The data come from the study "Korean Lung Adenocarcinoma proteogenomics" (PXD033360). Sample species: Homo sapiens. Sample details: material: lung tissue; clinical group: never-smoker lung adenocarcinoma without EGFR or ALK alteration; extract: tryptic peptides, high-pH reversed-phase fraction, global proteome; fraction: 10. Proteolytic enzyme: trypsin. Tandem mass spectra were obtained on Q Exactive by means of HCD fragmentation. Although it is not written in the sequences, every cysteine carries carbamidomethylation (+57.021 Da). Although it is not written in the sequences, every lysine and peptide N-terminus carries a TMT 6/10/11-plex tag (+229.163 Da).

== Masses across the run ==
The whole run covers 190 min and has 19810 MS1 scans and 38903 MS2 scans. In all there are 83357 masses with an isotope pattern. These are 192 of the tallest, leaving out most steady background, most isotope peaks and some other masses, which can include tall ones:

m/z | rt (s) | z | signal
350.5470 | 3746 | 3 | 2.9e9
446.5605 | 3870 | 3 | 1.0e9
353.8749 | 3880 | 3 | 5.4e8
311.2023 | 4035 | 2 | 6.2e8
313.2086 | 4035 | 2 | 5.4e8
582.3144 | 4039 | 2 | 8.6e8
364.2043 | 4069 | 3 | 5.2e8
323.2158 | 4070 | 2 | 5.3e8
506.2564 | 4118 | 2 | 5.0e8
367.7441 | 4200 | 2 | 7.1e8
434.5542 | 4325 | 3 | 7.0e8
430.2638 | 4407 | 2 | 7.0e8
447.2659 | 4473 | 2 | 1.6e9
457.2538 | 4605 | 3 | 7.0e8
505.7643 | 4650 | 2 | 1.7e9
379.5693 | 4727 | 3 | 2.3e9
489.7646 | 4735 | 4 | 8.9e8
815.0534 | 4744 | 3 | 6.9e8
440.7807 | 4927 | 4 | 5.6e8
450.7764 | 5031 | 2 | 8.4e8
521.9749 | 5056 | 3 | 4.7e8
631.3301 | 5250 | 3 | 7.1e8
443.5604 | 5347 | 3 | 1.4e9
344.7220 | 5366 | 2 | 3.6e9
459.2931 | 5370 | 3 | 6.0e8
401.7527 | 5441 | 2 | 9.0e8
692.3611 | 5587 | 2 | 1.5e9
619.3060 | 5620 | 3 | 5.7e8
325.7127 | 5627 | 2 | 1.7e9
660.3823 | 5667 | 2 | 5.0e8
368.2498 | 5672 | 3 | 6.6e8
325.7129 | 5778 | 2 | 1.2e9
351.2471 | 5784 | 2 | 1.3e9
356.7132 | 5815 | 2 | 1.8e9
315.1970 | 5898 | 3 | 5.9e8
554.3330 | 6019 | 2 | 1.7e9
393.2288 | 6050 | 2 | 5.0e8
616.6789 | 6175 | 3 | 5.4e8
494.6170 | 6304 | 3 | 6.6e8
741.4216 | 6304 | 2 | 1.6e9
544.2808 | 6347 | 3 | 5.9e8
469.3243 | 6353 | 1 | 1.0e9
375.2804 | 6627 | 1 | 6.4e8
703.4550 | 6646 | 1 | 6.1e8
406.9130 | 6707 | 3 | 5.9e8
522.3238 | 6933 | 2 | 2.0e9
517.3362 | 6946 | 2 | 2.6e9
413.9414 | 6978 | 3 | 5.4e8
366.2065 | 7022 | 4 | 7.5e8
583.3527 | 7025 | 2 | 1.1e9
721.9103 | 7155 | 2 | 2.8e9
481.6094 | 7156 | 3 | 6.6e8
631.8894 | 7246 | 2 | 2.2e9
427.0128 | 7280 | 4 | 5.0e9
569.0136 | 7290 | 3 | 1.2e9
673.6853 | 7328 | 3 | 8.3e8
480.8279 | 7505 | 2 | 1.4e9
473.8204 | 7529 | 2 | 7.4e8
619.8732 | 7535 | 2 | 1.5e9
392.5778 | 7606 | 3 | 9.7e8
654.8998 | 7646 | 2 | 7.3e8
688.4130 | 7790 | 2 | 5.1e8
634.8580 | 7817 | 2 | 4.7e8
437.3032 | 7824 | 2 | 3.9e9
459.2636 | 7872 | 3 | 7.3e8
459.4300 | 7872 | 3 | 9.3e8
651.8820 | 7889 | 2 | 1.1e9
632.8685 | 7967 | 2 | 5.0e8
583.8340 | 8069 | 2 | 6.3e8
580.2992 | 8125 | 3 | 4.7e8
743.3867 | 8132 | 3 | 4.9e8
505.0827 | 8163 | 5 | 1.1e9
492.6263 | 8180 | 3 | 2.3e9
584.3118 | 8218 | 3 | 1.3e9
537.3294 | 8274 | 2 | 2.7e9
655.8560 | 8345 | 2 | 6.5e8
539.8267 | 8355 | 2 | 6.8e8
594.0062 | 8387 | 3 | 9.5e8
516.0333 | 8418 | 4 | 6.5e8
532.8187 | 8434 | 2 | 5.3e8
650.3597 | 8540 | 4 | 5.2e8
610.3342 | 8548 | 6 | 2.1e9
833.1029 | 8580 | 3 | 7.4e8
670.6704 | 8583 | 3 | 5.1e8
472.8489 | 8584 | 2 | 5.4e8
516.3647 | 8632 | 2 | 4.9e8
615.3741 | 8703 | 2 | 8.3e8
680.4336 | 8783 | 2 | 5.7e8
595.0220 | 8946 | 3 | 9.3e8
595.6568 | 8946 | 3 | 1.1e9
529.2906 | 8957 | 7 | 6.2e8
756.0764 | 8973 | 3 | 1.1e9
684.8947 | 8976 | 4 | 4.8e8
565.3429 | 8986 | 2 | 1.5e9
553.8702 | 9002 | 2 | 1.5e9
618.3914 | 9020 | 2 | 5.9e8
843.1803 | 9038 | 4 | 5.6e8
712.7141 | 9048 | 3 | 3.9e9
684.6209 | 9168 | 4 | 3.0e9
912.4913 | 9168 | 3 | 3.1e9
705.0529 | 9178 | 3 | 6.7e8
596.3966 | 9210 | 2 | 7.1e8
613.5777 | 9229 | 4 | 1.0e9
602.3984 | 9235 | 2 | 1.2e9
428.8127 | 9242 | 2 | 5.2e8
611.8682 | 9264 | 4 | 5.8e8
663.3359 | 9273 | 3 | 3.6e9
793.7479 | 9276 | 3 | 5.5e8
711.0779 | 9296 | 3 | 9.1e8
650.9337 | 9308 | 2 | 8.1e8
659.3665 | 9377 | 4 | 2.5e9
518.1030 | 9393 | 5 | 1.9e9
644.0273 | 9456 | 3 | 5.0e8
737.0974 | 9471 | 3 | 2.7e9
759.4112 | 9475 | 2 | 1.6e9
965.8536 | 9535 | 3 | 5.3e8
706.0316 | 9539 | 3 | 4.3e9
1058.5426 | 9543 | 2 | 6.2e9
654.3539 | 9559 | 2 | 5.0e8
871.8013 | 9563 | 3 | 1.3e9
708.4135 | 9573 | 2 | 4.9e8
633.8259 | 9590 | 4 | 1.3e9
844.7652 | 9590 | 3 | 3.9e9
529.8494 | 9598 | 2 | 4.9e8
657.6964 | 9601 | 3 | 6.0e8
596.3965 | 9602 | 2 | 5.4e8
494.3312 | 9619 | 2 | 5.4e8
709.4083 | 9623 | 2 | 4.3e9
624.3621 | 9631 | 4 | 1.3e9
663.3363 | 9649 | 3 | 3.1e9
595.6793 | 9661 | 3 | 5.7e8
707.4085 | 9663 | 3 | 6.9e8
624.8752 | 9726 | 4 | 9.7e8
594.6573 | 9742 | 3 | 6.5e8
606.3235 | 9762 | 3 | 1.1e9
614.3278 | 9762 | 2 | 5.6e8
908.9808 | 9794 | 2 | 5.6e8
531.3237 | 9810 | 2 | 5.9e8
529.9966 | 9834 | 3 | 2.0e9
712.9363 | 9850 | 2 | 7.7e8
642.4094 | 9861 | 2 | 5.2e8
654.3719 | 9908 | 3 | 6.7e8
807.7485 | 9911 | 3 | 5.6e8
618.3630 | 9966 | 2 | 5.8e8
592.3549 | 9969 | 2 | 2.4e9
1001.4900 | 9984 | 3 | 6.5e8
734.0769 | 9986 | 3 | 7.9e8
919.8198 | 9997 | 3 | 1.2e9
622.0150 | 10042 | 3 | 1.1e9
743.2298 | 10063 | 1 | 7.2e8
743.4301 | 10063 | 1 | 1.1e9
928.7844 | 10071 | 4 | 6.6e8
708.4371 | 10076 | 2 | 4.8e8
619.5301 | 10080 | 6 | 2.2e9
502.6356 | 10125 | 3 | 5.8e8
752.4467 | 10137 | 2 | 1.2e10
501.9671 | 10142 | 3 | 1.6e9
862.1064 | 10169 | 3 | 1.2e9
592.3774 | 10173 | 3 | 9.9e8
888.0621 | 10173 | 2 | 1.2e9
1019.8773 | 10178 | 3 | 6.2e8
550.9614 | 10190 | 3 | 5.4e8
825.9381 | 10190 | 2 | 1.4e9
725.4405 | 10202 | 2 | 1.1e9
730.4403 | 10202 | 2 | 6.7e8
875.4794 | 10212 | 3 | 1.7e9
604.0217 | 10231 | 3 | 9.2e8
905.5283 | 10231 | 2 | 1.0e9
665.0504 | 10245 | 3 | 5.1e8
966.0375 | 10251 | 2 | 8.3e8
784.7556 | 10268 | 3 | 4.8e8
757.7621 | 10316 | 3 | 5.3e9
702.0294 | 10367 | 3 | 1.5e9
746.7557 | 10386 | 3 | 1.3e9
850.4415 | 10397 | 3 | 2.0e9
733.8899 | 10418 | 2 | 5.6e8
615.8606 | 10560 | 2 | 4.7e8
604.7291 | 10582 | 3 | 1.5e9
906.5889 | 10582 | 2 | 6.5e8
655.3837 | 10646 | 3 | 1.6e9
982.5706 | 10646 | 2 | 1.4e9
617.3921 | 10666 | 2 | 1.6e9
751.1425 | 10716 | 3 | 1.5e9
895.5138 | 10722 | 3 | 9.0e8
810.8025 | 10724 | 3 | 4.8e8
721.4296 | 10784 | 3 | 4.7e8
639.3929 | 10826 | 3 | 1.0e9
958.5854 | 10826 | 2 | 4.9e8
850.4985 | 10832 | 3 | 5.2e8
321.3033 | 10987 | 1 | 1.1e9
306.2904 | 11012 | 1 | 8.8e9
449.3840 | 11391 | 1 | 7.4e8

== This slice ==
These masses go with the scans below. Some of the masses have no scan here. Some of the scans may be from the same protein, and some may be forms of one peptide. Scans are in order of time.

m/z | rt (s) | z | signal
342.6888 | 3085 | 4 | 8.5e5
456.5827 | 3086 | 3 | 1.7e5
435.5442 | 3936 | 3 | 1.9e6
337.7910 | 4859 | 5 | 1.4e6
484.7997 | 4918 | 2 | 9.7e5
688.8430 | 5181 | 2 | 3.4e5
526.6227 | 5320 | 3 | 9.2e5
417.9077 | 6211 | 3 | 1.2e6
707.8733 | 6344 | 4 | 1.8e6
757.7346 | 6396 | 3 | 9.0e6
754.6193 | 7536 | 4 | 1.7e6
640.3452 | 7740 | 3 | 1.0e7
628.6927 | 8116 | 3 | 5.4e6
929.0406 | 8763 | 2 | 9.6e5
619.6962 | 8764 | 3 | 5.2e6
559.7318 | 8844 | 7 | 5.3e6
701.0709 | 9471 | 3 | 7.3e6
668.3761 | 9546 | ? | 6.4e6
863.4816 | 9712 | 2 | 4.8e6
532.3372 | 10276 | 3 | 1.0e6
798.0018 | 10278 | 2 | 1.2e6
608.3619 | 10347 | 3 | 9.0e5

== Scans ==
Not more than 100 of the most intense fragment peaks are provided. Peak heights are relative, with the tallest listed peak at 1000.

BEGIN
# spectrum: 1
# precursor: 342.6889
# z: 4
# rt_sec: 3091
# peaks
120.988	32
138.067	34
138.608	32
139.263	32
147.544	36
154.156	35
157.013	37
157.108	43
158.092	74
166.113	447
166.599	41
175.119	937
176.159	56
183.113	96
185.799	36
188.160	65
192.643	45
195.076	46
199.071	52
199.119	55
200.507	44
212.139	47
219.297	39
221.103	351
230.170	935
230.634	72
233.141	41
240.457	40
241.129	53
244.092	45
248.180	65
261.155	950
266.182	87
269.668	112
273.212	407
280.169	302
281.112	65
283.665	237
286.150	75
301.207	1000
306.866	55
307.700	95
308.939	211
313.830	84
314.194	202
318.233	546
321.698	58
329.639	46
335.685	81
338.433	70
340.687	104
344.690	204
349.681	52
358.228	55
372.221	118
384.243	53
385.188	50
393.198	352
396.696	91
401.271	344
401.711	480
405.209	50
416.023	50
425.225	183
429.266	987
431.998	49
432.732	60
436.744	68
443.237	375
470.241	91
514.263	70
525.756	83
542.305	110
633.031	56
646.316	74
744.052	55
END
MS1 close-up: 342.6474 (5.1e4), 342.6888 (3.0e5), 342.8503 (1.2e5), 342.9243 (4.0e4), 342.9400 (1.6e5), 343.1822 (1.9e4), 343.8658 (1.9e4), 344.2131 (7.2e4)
Candidate peptides:
#1 AQHNEVERR, 0.99
From: Upstream stimulatory factor 1 (USF1, P22415) (or a close relative)
Marked peaks: {"y1+": 175.119, "y2++": 166.113, "y3++": 230.634, "y4++": 280.169, "y5++": 344.690, "y6++": 401.711, "y7++": 470.241, "y7+++": 313.830, "b1+": 301.207, "b2+": 429.266, "b3++": 283.665, "b4++": 340.687, "b5++": 405.209, "y1-H2O+": 157.108, "y1-NH3+": 158.092, "y2-NH3+": 314.194, "y3-NH3+": 443.237, "y4-NH3+": 542.305, "y5-H2O++": 335.685, "y6-NH3++": 393.198, "y8-NH3++": 525.756, "b5-NH3++": 396.696, "a1+": 273.212, "a2+": 401.271, "p-NH3++++": 338.433, "internal NE": 244.092, "internal ER": 286.150, "internal EVER": 514.263, "whole tag": 230.170}

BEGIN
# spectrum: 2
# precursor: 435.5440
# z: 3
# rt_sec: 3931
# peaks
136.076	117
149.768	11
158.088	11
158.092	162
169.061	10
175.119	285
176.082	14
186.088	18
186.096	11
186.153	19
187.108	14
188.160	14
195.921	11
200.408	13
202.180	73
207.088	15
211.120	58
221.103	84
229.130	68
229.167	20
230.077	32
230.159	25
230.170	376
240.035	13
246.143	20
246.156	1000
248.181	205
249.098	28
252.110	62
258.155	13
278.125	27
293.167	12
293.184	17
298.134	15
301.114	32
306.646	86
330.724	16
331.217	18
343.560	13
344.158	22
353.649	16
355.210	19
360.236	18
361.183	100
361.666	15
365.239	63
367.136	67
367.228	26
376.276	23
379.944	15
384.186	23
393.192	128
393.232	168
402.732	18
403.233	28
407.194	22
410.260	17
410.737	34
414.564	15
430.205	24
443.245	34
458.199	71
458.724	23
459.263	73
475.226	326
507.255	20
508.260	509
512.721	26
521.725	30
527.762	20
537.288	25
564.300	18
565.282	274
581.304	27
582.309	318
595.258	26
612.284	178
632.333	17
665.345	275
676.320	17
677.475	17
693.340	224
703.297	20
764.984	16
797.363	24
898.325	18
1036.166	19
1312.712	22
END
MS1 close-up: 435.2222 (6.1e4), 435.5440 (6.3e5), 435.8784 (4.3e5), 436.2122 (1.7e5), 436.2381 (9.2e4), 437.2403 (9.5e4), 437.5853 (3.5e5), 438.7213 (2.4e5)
Candidate peptides:
#1 YDGQHNDAR, 0.99
From: Glycerol-3-phosphate dehydrogenase, mitochondrial (GPD2, P43304)
Marked peaks: {"y1+": 175.119, "y2+": 246.156, "y3+": 361.183, "y4+": 475.226, "y5+": 612.284, "y5++": 306.646, "y7+": 797.363, "b1+": 393.232, "b2+": 508.260, "b3+": 565.282, "b4+": 693.340, "y1-NH3+": 158.092, "y2-NH3+": 229.130, "y3-NH3+": 344.158, "y4-NH3+": 458.199, "y5-NH3+": 595.258, "y5-NH3++": 298.134, "y6-H2O++": 361.666, "b4-NH3+": 676.320, "b5-NH3++": 407.194, "b7-NH3++": 521.725, "a1+": 365.239, "a3+": 537.288, "a4+": 665.345, "internal GQ": 186.088, "internal ND": 230.077, "internal HN": 252.110, "internal DGQ": 301.114, "internal HND": 367.136, "imm. Y": 136.076, "whole tag": 230.170}

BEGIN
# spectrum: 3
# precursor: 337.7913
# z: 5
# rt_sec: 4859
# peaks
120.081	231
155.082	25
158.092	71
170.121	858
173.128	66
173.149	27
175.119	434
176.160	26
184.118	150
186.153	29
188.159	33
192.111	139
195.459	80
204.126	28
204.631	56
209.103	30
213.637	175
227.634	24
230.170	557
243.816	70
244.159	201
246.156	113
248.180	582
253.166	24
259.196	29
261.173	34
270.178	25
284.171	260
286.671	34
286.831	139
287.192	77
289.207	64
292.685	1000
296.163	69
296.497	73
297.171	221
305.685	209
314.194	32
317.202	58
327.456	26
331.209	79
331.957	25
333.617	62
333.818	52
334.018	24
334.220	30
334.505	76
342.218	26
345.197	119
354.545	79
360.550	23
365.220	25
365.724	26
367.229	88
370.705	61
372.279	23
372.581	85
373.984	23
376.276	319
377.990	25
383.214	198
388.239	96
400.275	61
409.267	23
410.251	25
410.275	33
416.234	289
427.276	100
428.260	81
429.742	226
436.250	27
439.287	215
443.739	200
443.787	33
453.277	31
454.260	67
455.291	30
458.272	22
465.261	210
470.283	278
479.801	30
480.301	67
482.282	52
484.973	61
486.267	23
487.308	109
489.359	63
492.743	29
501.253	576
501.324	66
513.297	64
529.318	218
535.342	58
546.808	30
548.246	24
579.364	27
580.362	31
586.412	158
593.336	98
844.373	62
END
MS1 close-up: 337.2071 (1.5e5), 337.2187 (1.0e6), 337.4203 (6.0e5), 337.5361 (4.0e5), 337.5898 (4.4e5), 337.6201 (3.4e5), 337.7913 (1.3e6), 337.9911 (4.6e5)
Candidate peptides:
#1 SHRFEDVPGVRR with an M+1 precursor, 0.99
From: Anion exchange protein 2 (SLC4A2, P04920)
Marked peaks: {"y1+": 175.119, "y4+": 487.308, "y4++": 244.159, "y5++": 292.685, "y5+++": 195.459, "y6++": 342.218, "b1+": 317.202, "b2+": 454.260, "b2++": 227.634, "b3++": 305.685, "b3+++": 204.126, "b5++": 443.739, "b5+++": 296.163, "b6++": 501.253, "b6+++": 334.505, "y1-NH3+": 158.092, "y2-NH3+": 314.194, "y4-NH3+": 470.283, "y5-NH3++": 284.171, "b2-H2O+": 436.250, "b3-NH3+": 593.336, "b3-NH3++": 297.171, "b4-NH3++": 370.705, "b6-NH3++": 492.743, "a1+": 289.207, "internal PGVR": 410.251, "internal RFED": 548.246, "imm. F": 120.081, "whole tag": 230.170, "b5+++ isotope": 296.497}

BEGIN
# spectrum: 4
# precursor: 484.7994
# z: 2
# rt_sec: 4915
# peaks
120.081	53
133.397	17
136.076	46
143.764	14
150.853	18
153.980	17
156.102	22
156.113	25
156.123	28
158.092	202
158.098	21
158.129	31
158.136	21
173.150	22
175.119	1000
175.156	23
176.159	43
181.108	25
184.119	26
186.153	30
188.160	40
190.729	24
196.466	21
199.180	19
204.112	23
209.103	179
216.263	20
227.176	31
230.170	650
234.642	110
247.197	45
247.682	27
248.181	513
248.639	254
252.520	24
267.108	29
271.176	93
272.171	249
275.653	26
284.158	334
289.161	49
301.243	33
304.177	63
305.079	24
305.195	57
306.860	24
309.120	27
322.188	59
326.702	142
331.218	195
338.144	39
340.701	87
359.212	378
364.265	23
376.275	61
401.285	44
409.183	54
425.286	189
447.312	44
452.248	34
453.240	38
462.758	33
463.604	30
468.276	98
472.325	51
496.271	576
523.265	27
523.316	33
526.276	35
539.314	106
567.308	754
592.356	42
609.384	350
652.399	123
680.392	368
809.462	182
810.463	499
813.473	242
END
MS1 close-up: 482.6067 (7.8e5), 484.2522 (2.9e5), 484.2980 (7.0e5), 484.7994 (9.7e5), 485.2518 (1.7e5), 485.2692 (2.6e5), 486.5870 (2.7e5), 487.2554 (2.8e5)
Candidate peptides: not identified

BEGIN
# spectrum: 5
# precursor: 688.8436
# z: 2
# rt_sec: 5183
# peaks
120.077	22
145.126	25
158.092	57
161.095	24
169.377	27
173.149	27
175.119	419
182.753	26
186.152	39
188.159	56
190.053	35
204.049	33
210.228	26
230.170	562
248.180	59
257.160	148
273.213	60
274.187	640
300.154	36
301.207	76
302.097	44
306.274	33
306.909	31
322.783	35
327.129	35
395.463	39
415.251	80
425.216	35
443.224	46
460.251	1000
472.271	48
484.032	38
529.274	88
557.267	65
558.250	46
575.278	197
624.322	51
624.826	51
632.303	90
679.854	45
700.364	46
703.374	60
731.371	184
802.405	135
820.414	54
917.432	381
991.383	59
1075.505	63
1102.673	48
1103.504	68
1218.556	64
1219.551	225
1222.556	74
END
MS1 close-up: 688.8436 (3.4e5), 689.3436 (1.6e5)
Candidate peptides:
#1 ANGCVAN(+0.98)GEVR, 0.99
From: Serine palmitoyltransferase 2 (SPTLC2, O15270)
Marked peaks: {"y1+": 175.119, "y2+": 274.187, "y4+": 460.251, "y5+": 575.278, "b1+": 301.207, "b2+": 415.251, "b3+": 472.271, "b4+": 632.303, "b5+": 731.371, "b6+": 802.405, "b7+": 917.432, "b9+": 1103.504, "y1-NH3+": 158.092, "y2-NH3+": 257.160, "y4-NH3+": 443.224, "y5-H2O+": 557.267, "y5-NH3+": 558.250, "a1+": 273.213, "a5+": 703.374, "a9+": 1075.505, "internal N(+0.98)GE": 302.097, "whole tag": 230.170}

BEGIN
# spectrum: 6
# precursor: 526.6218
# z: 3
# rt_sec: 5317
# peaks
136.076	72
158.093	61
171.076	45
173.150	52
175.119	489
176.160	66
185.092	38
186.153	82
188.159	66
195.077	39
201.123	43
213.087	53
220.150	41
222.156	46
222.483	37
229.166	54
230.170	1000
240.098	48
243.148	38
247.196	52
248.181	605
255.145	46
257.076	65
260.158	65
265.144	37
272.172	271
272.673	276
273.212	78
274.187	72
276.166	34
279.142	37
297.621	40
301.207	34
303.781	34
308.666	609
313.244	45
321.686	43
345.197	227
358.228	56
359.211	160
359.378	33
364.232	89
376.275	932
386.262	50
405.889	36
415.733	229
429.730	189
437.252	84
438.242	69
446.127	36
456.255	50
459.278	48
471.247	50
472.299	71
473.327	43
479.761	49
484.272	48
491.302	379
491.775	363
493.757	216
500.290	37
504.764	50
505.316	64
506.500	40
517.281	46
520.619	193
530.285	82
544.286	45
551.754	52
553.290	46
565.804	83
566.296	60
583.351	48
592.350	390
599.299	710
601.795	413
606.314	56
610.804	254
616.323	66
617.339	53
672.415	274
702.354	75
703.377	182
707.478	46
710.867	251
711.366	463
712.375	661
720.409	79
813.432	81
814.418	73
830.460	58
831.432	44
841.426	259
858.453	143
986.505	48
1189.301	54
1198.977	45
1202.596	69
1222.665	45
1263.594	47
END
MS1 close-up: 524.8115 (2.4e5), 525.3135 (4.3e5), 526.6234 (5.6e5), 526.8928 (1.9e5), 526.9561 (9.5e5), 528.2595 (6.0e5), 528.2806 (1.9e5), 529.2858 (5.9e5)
Candidate peptides:
#1 DRDLEQTDK, 0.99
From: Microtubule-associated protein 1A (MAP1A, P78559)
Marked peaks: {"y1+": 376.275, "y2+": 491.302, "y3+": 592.350, "y4+": 720.409, "y8++": 617.339, "b1+": 345.197, "b3+": 616.323, "b3++": 308.666, "b5+": 858.453, "b5++": 429.730, "b6+": 986.505, "b6++": 493.757, "b7++": 544.286, "b8+": 1202.596, "b8++": 601.795, "y4-NH3+": 703.377, "y5-H2O+": 831.432, "y7-H2O++": 530.285, "b2-NH3+": 484.272, "b3-NH3+": 599.299, "b4-NH3+": 712.375, "b5-NH3+": 841.426, "a5+": 830.460, "p-H2O+++": 520.619, "whole tag": 230.170}

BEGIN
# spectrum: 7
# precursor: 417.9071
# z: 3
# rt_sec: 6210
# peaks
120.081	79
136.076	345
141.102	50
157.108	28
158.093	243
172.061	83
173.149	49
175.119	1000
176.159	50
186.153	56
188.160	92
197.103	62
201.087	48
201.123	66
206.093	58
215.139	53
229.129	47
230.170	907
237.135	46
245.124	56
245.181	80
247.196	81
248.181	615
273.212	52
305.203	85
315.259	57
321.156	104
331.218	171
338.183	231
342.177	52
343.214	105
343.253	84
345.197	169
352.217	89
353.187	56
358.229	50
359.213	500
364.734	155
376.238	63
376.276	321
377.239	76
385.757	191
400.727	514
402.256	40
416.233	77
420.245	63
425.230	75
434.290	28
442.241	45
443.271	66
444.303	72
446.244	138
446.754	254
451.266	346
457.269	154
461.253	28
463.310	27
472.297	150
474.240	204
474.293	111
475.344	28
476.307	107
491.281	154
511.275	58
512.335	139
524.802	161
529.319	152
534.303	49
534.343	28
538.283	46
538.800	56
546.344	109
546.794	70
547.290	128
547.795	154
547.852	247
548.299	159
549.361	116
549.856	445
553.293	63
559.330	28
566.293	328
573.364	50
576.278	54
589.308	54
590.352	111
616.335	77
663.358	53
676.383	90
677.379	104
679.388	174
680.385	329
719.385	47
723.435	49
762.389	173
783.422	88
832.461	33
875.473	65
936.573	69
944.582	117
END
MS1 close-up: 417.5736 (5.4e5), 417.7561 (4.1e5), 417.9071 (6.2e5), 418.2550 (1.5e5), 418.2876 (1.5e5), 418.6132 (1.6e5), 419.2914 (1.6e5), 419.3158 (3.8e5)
Candidate peptides:
#1 EIGRDLYR with an M+1 precursor, 0.99
From: PDZ domain-containing protein 8 (PDZD8, Q8NEN9)
Marked peaks: {"y1+": 175.119, "y2+": 338.183, "y3+": 451.266, "y4+": 566.293, "y7++": 446.754, "b1+": 359.213, "b2+": 472.297, "b3+": 529.319, "b4++": 343.214, "b5++": 400.727, "b6++": 457.269, "b7++": 538.800, "y1-H2O+": 157.108, "y1-NH3+": 158.093, "y2-NH3+": 321.156, "y5-NH3++": 353.187, "y6-NH3+": 762.389, "y7-NH3+": 875.473, "b5-NH3+": 783.422, "a1+": 331.218, "a2+": 444.303, "internal IGRD": 442.241, "imm. Y": 136.076, "whole tag": 230.170}

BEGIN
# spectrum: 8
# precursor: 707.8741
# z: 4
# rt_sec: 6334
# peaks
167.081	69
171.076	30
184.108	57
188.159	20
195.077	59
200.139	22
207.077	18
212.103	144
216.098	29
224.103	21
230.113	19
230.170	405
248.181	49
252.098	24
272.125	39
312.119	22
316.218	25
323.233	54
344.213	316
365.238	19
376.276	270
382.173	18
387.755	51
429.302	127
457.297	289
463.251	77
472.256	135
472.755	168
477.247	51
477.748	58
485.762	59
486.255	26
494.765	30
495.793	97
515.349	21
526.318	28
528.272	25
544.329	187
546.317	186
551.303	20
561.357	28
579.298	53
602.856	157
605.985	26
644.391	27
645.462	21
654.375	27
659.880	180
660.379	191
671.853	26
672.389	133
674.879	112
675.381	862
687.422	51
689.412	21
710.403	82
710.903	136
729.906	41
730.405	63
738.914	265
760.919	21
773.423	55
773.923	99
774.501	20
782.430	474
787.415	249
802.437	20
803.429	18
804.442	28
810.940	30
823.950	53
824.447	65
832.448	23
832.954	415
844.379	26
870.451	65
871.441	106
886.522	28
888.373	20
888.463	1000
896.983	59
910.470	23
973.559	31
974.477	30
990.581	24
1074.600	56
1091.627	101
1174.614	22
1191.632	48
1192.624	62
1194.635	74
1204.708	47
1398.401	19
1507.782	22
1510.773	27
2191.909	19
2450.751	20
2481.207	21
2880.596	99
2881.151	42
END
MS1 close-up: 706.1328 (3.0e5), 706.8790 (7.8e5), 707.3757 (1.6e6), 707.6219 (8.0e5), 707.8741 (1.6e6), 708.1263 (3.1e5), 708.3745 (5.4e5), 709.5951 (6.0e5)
Candidate peptides:
#1 NISQDTM(+15.99)QTSGTNLTSEELRK with an M+1 precursor, 0.40
#2 NISQDM(+15.99)TQTSGTNLTSEELRK with an M+1 precursor, 0.35
The order of two neighbouring residues is in doubt.
Marked peaks (top candidate): {"y1+": 376.276, "y3+": 645.462, "y3++": 323.233, "y4+": 774.501, "y4++": 387.755, "y6+": 990.581, "y6++": 495.793, "y7+": 1091.627, "y7++": 546.317, "y8+": 1204.708, "y8++": 602.856, "y9++": 659.880, "y10++": 710.403, "y11++": 738.914, "y12++": 782.430, "y13++": 832.954, "y14++": 896.983, "b1+": 344.213, "b2+": 457.297, "b3+": 544.329, "b4+": 672.389, "b5+": 787.415, "b6+": 888.463, "y2-NH3+": 515.349, "y5-NH3+": 886.522, "y6-NH3+": 973.559, "y7-NH3+": 1074.600, "y11-H2O++": 729.906, "y11-NH3++": 730.405, "y12-H2O++": 773.423, "y12-NH3++": 773.923, "y13-H2O++": 823.950, "y13-NH3++": 824.447, "b3-H2O+": 526.318, "b4-H2O+": 654.375, "b6-H2O+": 870.451, "b6-NH3+": 871.441, "a1+": 316.218, "a2+": 429.302, "a4+": 644.391, "internal QT-H2O": 212.103, "internal SQ": 216.098, "internal QT": 230.113, "whole tag": 230.170, "y9++ isotope": 660.379, "y10++ isotope": 710.903}

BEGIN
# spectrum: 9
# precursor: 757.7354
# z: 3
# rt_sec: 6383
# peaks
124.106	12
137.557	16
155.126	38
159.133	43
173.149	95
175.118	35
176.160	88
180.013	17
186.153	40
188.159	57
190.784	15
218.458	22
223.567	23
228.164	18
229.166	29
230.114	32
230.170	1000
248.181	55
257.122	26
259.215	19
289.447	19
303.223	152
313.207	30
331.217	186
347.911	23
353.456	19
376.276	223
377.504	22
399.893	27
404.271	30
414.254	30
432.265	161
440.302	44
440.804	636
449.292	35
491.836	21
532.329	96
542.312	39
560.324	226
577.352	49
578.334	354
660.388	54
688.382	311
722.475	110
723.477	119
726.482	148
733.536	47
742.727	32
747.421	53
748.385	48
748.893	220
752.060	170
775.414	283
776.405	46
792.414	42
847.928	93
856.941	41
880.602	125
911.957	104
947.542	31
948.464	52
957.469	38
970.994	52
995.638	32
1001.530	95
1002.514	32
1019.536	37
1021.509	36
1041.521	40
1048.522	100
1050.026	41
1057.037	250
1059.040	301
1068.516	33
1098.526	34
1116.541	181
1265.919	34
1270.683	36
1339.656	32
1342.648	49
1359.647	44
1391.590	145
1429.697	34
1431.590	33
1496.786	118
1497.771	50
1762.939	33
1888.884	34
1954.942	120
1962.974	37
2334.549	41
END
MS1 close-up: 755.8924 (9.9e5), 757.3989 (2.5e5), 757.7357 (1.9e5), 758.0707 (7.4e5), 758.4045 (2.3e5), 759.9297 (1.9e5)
Candidate peptides:
#1 TTQQSPEDCDFKK, 0.99
From: Cathelicidin antimicrobial peptide (CAMP, P49913)
Marked peaks: {"y1+": 376.276, "y2+": 733.536, "y3+": 880.602, "y3++": 440.804, "y4+": 995.638, "y5++": 578.334, "y6+": 1270.683, "y8+": 1496.786, "y8++": 748.893, "y9++": 792.414, "y12++": 970.994, "b1+": 331.217, "b2+": 432.265, "b3+": 560.324, "b4+": 688.382, "b5+": 775.414, "b8+": 1116.541, "b10+": 1391.590, "b12++": 948.464, "y10-NH3++": 847.928, "y11-NH3++": 911.957, "b2-H2O+": 414.254, "b3-H2O+": 542.312, "b8-H2O+": 1098.526, "a1+": 303.223, "a2+": 404.271, "a3+": 532.329, "a4+": 660.388, "a5+": 747.421, "p-NH3+++": 752.060, "internal TQ": 230.114, "internal QQ": 257.122, "whole tag": 230.170}

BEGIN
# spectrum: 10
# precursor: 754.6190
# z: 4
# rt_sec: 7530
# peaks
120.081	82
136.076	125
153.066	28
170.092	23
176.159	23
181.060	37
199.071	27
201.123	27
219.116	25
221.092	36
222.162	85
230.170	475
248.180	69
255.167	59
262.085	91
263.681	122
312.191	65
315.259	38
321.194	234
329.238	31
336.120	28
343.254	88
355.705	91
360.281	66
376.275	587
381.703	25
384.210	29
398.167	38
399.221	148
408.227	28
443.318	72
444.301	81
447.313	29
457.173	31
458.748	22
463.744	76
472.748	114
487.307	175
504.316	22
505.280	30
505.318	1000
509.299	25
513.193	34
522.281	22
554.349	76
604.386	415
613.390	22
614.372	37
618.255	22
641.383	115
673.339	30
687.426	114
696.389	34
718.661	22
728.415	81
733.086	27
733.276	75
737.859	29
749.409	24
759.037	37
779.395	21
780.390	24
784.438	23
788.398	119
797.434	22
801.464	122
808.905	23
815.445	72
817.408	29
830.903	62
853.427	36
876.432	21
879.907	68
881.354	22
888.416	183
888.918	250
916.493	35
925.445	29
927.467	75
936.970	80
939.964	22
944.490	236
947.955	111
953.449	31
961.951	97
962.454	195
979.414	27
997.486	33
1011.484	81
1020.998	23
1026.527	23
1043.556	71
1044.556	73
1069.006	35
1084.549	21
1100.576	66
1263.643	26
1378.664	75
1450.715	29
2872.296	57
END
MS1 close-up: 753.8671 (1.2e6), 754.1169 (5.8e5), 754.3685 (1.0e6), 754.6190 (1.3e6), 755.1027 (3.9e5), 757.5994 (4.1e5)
Candidate peptides: no reliable match

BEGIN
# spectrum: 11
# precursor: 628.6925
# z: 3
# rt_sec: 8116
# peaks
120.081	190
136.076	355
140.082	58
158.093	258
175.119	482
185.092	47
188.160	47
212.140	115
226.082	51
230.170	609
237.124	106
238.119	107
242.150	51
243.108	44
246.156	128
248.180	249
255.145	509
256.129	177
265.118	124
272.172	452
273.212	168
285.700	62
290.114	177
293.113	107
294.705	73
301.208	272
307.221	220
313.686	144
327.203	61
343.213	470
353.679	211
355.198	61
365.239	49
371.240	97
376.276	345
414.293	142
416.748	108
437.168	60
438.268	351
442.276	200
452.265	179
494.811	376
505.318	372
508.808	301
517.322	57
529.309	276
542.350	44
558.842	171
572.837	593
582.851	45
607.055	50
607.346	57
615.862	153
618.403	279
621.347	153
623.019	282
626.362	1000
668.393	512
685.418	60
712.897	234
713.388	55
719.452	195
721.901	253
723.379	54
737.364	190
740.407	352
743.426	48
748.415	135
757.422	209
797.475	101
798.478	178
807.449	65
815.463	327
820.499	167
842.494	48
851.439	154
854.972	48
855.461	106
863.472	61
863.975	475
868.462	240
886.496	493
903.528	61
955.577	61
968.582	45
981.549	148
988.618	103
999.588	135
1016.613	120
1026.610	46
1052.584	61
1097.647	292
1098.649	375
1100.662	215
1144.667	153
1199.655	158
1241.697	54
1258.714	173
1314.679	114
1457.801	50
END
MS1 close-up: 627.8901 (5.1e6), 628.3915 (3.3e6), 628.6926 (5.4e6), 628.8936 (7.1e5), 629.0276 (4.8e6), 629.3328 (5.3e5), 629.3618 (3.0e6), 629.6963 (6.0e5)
Candidate peptides:
#1 ALRDFALQNPSAVPR, 0.99
From: Insulin-like growth factor-binding protein complex acid labile subunit (IGFALS, P35858)
Marked peaks: {"y1+": 175.119, "y2+": 272.172, "y3+": 371.240, "y4+": 442.276, "y5+": 529.309, "y6+": 626.362, "y6++": 313.686, "y7+": 740.407, "y8+": 868.462, "y9+": 981.549, "y10+": 1052.584, "y11+": 1199.655, "y12+": 1314.679, "b1+": 301.208, "b2+": 414.293, "b3++": 285.700, "b4+": 685.418, "b4++": 343.213, "b5++": 416.748, "b6+": 903.528, "b6++": 452.265, "b7+": 1016.613, "b7++": 508.808, "b8+": 1144.667, "b8++": 572.837, "b9+": 1258.714, "b11++": 721.901, "b12++": 757.422, "y1-NH3+": 158.093, "y2-NH3+": 255.145, "y7-NH3+": 723.379, "y8-NH3+": 851.439, "b4-NH3+": 668.393, "b5-NH3+": 815.463, "b6-NH3+": 886.496, "b7-NH3+": 999.588, "b9-NH3++": 621.347, "b11-H2O++": 712.897, "b11-NH3++": 713.388, "b12-H2O++": 748.415, "a1+": 273.212, "a7+": 988.618, "p-NH3+++": 623.019, "internal PS": 185.092, "internal PSA-H2O": 238.119, "internal LQ": 242.150, "internal QN": 243.108, "internal PSA": 256.129, "internal PSAV": 355.198, "imm. F": 120.081, "whole tag": 230.170}

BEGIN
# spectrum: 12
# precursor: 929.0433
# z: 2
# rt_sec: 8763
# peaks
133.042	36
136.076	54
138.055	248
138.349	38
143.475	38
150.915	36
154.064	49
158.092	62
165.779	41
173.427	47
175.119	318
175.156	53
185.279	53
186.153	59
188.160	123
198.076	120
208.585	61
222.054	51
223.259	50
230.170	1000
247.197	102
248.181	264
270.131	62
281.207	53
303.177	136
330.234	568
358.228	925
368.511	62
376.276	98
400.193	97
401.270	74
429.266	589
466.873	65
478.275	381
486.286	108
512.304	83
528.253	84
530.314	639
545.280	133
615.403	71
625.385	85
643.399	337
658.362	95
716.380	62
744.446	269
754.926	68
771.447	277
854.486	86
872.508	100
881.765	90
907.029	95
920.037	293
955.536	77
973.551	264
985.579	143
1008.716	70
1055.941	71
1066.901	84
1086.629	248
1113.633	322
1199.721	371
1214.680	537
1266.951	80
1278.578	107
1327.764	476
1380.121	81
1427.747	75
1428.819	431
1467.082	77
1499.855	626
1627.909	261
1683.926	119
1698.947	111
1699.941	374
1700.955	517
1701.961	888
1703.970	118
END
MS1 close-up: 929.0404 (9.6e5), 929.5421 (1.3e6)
Candidate peptides:
#1 QATLTQTLLIQNGAR, 0.99
From: Integrin alpha-5 (ITGA5, P08648)
Marked peaks: {"y1+": 175.119, "y3+": 303.177, "y5+": 545.280, "y6+": 658.362, "y7+": 771.447, "y9+": 985.579, "y10+": 1113.633, "y11+": 1214.680, "y12+": 1327.764, "y13+": 1428.819, "y14+": 1499.855, "b1+": 358.228, "b2+": 429.266, "b3+": 530.314, "b4+": 643.399, "b5+": 744.446, "b6+": 872.508, "b7+": 973.551, "b8+": 1086.629, "b9+": 1199.721, "y1-NH3+": 158.092, "y4-NH3+": 400.193, "y5-NH3+": 528.253, "b3-H2O+": 512.304, "b4-H2O+": 625.385, "b6-H2O+": 854.486, "b7-H2O+": 955.536, "a1+": 330.234, "a2+": 401.270, "a4+": 615.403, "p-H2O++": 920.037, "whole tag": 230.170}

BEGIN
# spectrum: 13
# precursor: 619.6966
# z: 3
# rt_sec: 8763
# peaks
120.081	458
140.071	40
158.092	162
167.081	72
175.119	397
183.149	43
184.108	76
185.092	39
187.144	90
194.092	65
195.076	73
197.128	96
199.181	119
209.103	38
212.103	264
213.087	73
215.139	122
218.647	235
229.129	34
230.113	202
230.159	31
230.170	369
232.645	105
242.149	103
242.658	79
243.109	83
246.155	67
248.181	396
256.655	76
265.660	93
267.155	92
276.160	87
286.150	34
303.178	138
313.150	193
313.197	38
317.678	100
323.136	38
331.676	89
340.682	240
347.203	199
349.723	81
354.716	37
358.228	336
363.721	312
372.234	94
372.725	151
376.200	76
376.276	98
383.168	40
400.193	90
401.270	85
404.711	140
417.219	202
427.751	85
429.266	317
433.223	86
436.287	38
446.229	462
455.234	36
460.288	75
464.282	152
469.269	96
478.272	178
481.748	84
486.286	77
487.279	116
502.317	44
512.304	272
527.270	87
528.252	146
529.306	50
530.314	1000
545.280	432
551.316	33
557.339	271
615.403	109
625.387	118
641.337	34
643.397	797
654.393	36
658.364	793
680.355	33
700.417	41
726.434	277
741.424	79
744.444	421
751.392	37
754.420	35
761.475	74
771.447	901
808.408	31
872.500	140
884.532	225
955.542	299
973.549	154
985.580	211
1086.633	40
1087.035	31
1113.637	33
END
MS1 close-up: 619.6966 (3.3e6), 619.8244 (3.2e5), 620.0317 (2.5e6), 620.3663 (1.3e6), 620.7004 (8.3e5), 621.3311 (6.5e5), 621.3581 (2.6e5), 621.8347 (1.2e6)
The same neutral mass as scan 12, at another charge and at about the same time. Shared peaks include that scan's b8+, y1+, y3+, y5+, y6+, y7+, y9+ and y10+.
Candidate peptides:
#1 QATLTQTLLIQNGAR, 0.99
From: Integrin alpha-5 (ITGA5, P08648)
Marked peaks: {"y1+": 175.119, "y2+": 246.155, "y3+": 303.178, "y4+": 417.219, "y5+": 545.280, "y6+": 658.364, "y7+": 771.447, "y8+": 884.532, "y9+": 985.580, "y10+": 1113.637, "b1+": 358.228, "b2+": 429.266, "b3+": 530.314, "b4+": 643.397, "b5+": 744.444, "b6+": 872.500, "b7+": 973.549, "b8+": 1086.633, "y1-NH3+": 158.092, "y2-NH3+": 229.129, "y3-NH3+": 286.150, "y4-NH3+": 400.193, "y5-NH3+": 528.252, "y6-NH3+": 641.337, "y7-NH3+": 754.420, "y14-H2O++": 741.424, "b3-H2O+": 512.304, "b4-H2O+": 625.387, "b5-H2O+": 726.434, "b7-H2O+": 955.542, "a2+": 401.270, "a3+": 502.317, "a4+": 615.403, "internal TL-CO": 187.144, "internal TL-H2O": 197.128, "internal TQ-H2O": 212.103, "internal TL": 215.139, "internal TQ": 230.113, "internal IQ": 242.149, "internal QN": 243.109, "whole tag": 230.170}

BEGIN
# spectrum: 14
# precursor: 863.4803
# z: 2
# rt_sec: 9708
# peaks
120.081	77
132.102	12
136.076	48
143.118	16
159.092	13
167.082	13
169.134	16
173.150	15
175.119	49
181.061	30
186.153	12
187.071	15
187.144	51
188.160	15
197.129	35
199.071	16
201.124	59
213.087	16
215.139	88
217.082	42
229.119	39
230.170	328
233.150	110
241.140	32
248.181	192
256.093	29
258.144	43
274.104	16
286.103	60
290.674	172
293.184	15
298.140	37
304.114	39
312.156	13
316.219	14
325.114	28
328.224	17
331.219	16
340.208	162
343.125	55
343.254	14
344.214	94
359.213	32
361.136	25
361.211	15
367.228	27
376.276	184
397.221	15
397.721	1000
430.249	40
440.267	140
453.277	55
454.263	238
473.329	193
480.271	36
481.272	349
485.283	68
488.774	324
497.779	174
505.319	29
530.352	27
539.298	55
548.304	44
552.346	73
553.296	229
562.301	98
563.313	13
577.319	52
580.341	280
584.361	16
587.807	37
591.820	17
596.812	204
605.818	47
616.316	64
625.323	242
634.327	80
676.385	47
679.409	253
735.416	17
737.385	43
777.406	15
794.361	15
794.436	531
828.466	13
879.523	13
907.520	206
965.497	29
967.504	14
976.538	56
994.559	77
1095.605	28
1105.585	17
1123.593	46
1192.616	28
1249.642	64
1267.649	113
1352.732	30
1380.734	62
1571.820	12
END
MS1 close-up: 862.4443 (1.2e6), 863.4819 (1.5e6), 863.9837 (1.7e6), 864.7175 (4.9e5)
Candidate peptides:
#1 NHVVDISESGLITI, 0.99
From: Glycerol-3-phosphate dehydrogenase, mitochondrial (GPD2, P43304)
Marked peaks: {"y1+": 132.102, "y2+": 233.150, "b1+": 344.214, "b2+": 481.272, "b3+": 580.341, "b4+": 679.409, "b5+": 794.436, "b6+": 907.520, "b7+": 994.559, "b7++": 497.779, "b8+": 1123.593, "b8++": 562.301, "b9++": 605.818, "b10+": 1267.649, "b10++": 634.327, "b11+": 1380.734, "y2-H2O+": 215.139, "y3-H2O+": 328.224, "b3-NH3+": 563.313, "b5-NH3+": 777.406, "b7-H2O+": 976.538, "b7-H2O++": 488.774, "b8-H2O+": 1105.585, "b8-H2O++": 553.296, "b9-H2O+": 1192.616, "b9-H2O++": 596.812, "b10-H2O+": 1249.642, "b10-H2O++": 625.323, "a1+": 316.219, "a2+": 453.277, "a3+": 552.346, "a6+": 879.523, "a8+": 1095.605, "a11+": 1352.732, "internal SE-H2O": 199.071, "internal IS": 201.124, "internal SE": 217.082, "internal DI": 229.119, "internal ESG-H2O": 256.093, "internal SGL": 258.144, "internal ESG": 274.104, "internal SES-H2O": 286.103, "internal SES": 304.114, "internal SESG": 361.136, "whole tag": 230.170}

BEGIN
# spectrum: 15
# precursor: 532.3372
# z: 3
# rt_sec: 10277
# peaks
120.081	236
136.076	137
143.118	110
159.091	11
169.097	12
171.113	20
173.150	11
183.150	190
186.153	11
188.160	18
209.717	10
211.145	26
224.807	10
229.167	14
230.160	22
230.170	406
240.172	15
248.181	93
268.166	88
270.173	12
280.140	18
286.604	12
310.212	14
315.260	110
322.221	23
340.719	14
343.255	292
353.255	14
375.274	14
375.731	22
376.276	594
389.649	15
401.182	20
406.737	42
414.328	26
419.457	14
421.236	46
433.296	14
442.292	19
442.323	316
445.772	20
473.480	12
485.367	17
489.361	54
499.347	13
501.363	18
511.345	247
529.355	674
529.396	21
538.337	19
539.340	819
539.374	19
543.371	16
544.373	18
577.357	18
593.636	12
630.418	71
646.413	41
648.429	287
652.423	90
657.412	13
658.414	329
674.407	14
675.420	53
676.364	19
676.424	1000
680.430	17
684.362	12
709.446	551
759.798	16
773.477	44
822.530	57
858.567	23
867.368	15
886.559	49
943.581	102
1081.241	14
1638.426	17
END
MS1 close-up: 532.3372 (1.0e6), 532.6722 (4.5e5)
Candidate peptides:
#1 LVSFPIGIYK, 0.99
From: Leucine-rich repeat-containing protein 20 (LRRC20, Q8TCA0)
Marked peaks: {"y1+": 376.276, "y2+": 539.340, "y2++": 270.173, "y3+": 652.423, "y4+": 709.446, "y5+": 822.530, "b1+": 343.255, "b2+": 442.323, "b3+": 529.355, "b4+": 676.424, "b5+": 773.477, "b6+": 886.559, "b7+": 943.581, "b3-H2O+": 511.345, "b4-H2O+": 658.414, "a1+": 315.260, "a2+": 414.328, "a3+": 501.363, "a4+": 648.429, "a6+": 858.567, "internal IG-CO": 143.118, "internal IG": 171.113, "internal PI-CO": 183.150, "internal PI": 211.145, "internal PIG": 268.166, "imm. F": 120.081, "imm. Y": 136.076, "whole tag": 230.170}

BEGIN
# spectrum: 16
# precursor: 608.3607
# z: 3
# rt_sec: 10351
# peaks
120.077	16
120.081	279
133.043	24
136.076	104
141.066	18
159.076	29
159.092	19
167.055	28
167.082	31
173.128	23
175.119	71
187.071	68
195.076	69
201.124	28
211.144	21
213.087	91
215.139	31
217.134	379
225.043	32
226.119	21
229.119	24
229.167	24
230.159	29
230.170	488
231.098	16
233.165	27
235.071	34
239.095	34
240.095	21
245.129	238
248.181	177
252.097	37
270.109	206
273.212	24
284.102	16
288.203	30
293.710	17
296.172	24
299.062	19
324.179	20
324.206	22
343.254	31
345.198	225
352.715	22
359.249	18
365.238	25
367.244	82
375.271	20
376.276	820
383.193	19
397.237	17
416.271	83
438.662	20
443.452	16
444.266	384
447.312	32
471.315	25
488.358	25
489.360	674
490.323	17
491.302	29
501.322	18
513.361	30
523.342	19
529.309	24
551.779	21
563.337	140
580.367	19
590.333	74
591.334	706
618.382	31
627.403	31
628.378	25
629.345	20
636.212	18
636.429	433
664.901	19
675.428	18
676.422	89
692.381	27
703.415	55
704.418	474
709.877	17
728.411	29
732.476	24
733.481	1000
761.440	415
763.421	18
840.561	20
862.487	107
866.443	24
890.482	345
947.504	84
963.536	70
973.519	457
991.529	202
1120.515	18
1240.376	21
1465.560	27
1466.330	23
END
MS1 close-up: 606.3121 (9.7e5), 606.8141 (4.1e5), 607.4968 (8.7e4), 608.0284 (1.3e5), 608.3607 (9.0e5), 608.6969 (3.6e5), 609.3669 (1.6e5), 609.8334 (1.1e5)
Candidate peptides:
#1 DVFLGETVPFIK, 0.99
From: PDZ domain-containing protein 8 (PDZD8, Q8NEN9)
Marked peaks: {"y1+": 376.276, "y2+": 489.360, "y3+": 636.429, "y4+": 733.481, "y4++": 367.244, "b1+": 345.198, "b2+": 444.266, "b3+": 591.334, "b4+": 704.418, "b5+": 761.440, "b6+": 890.482, "b7+": 991.529, "y1-NH3+": 359.249, "b7-H2O+": 973.519, "a2+": 416.271, "a3+": 563.337, "a4+": 676.422, "a6+": 862.487, "a7+": 963.536, "internal GE-CO": 159.076, "internal TV-CO": 173.128, "internal GE": 187.071, "internal TV": 201.124, "internal ET-H2O": 213.087, "internal PF-CO": 217.134, "internal ET": 231.098, "internal PF": 245.129, "imm. F": 120.081, "whole tag": 230.170}

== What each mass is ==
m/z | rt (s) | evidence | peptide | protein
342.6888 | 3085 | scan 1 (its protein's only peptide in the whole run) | AQHNEVERR | USF1 (or a close relative) (rests on one peptide)
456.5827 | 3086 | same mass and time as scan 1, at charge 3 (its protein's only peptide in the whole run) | AQHNEVERR | USF1 (or a close relative) (rests on one peptide)
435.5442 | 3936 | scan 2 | YDGQHNDAR | GPD2
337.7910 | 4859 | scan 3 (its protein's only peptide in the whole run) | SHRFEDVPGVRR with an M+1 precursor | SLC4A2 (rests on one peptide)
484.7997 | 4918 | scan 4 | unlabelled | -
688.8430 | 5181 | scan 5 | ANGCVAN(+0.98)GEVR | SPTLC2
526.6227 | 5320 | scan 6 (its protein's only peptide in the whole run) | DRDLEQTDK | MAP1A (rests on one peptide)
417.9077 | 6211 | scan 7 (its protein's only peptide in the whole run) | EIGRDLYR with an M+1 precursor | PDZD8 (rests on one peptide)
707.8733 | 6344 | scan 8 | NISQDTM(+15.99)QTSGTNLTSEELRK with an M+1 precursor (only a guess) | -
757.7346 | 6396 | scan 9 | TTQQSPEDCDFKK | CAMP
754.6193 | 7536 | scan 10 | unlabelled | -
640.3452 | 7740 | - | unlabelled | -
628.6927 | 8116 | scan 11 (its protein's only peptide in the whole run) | ALRDFALQNPSAVPR | IGFALS (rests on one peptide)
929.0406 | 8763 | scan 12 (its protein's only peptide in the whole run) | QATLTQTLLIQNGAR | ITGA5 (rests on one peptide)
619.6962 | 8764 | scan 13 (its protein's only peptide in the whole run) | QATLTQTLLIQNGAR | ITGA5 (rests on one peptide)
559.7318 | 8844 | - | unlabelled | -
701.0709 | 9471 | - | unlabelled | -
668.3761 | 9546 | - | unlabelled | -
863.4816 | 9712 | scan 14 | NHVVDISESGLITI | GPD2
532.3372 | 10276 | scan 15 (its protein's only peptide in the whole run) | LVSFPIGIYK | LRRC20 (rests on one peptide)
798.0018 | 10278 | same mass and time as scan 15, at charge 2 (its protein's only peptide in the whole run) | LVSFPIGIYK | LRRC20 (rests on one peptide)
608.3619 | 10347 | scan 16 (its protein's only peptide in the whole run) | DVFLGETVPFIK | PDZD8 (rests on one peptide)

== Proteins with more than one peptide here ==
- Scans 2 and 14: 2 peptides of Glycerol-3-phosphate dehydrogenase, mitochondrial (GPD2, P43304). These scans cover residues 219-227 and 419-432 of its 727 residues.
- Scans 7 and 16: 2 peptides of PDZ domain-containing protein 8 (PDZD8, Q8NEN9). These scans cover residues 147-158 and 1018-1025 of its 1154 residues.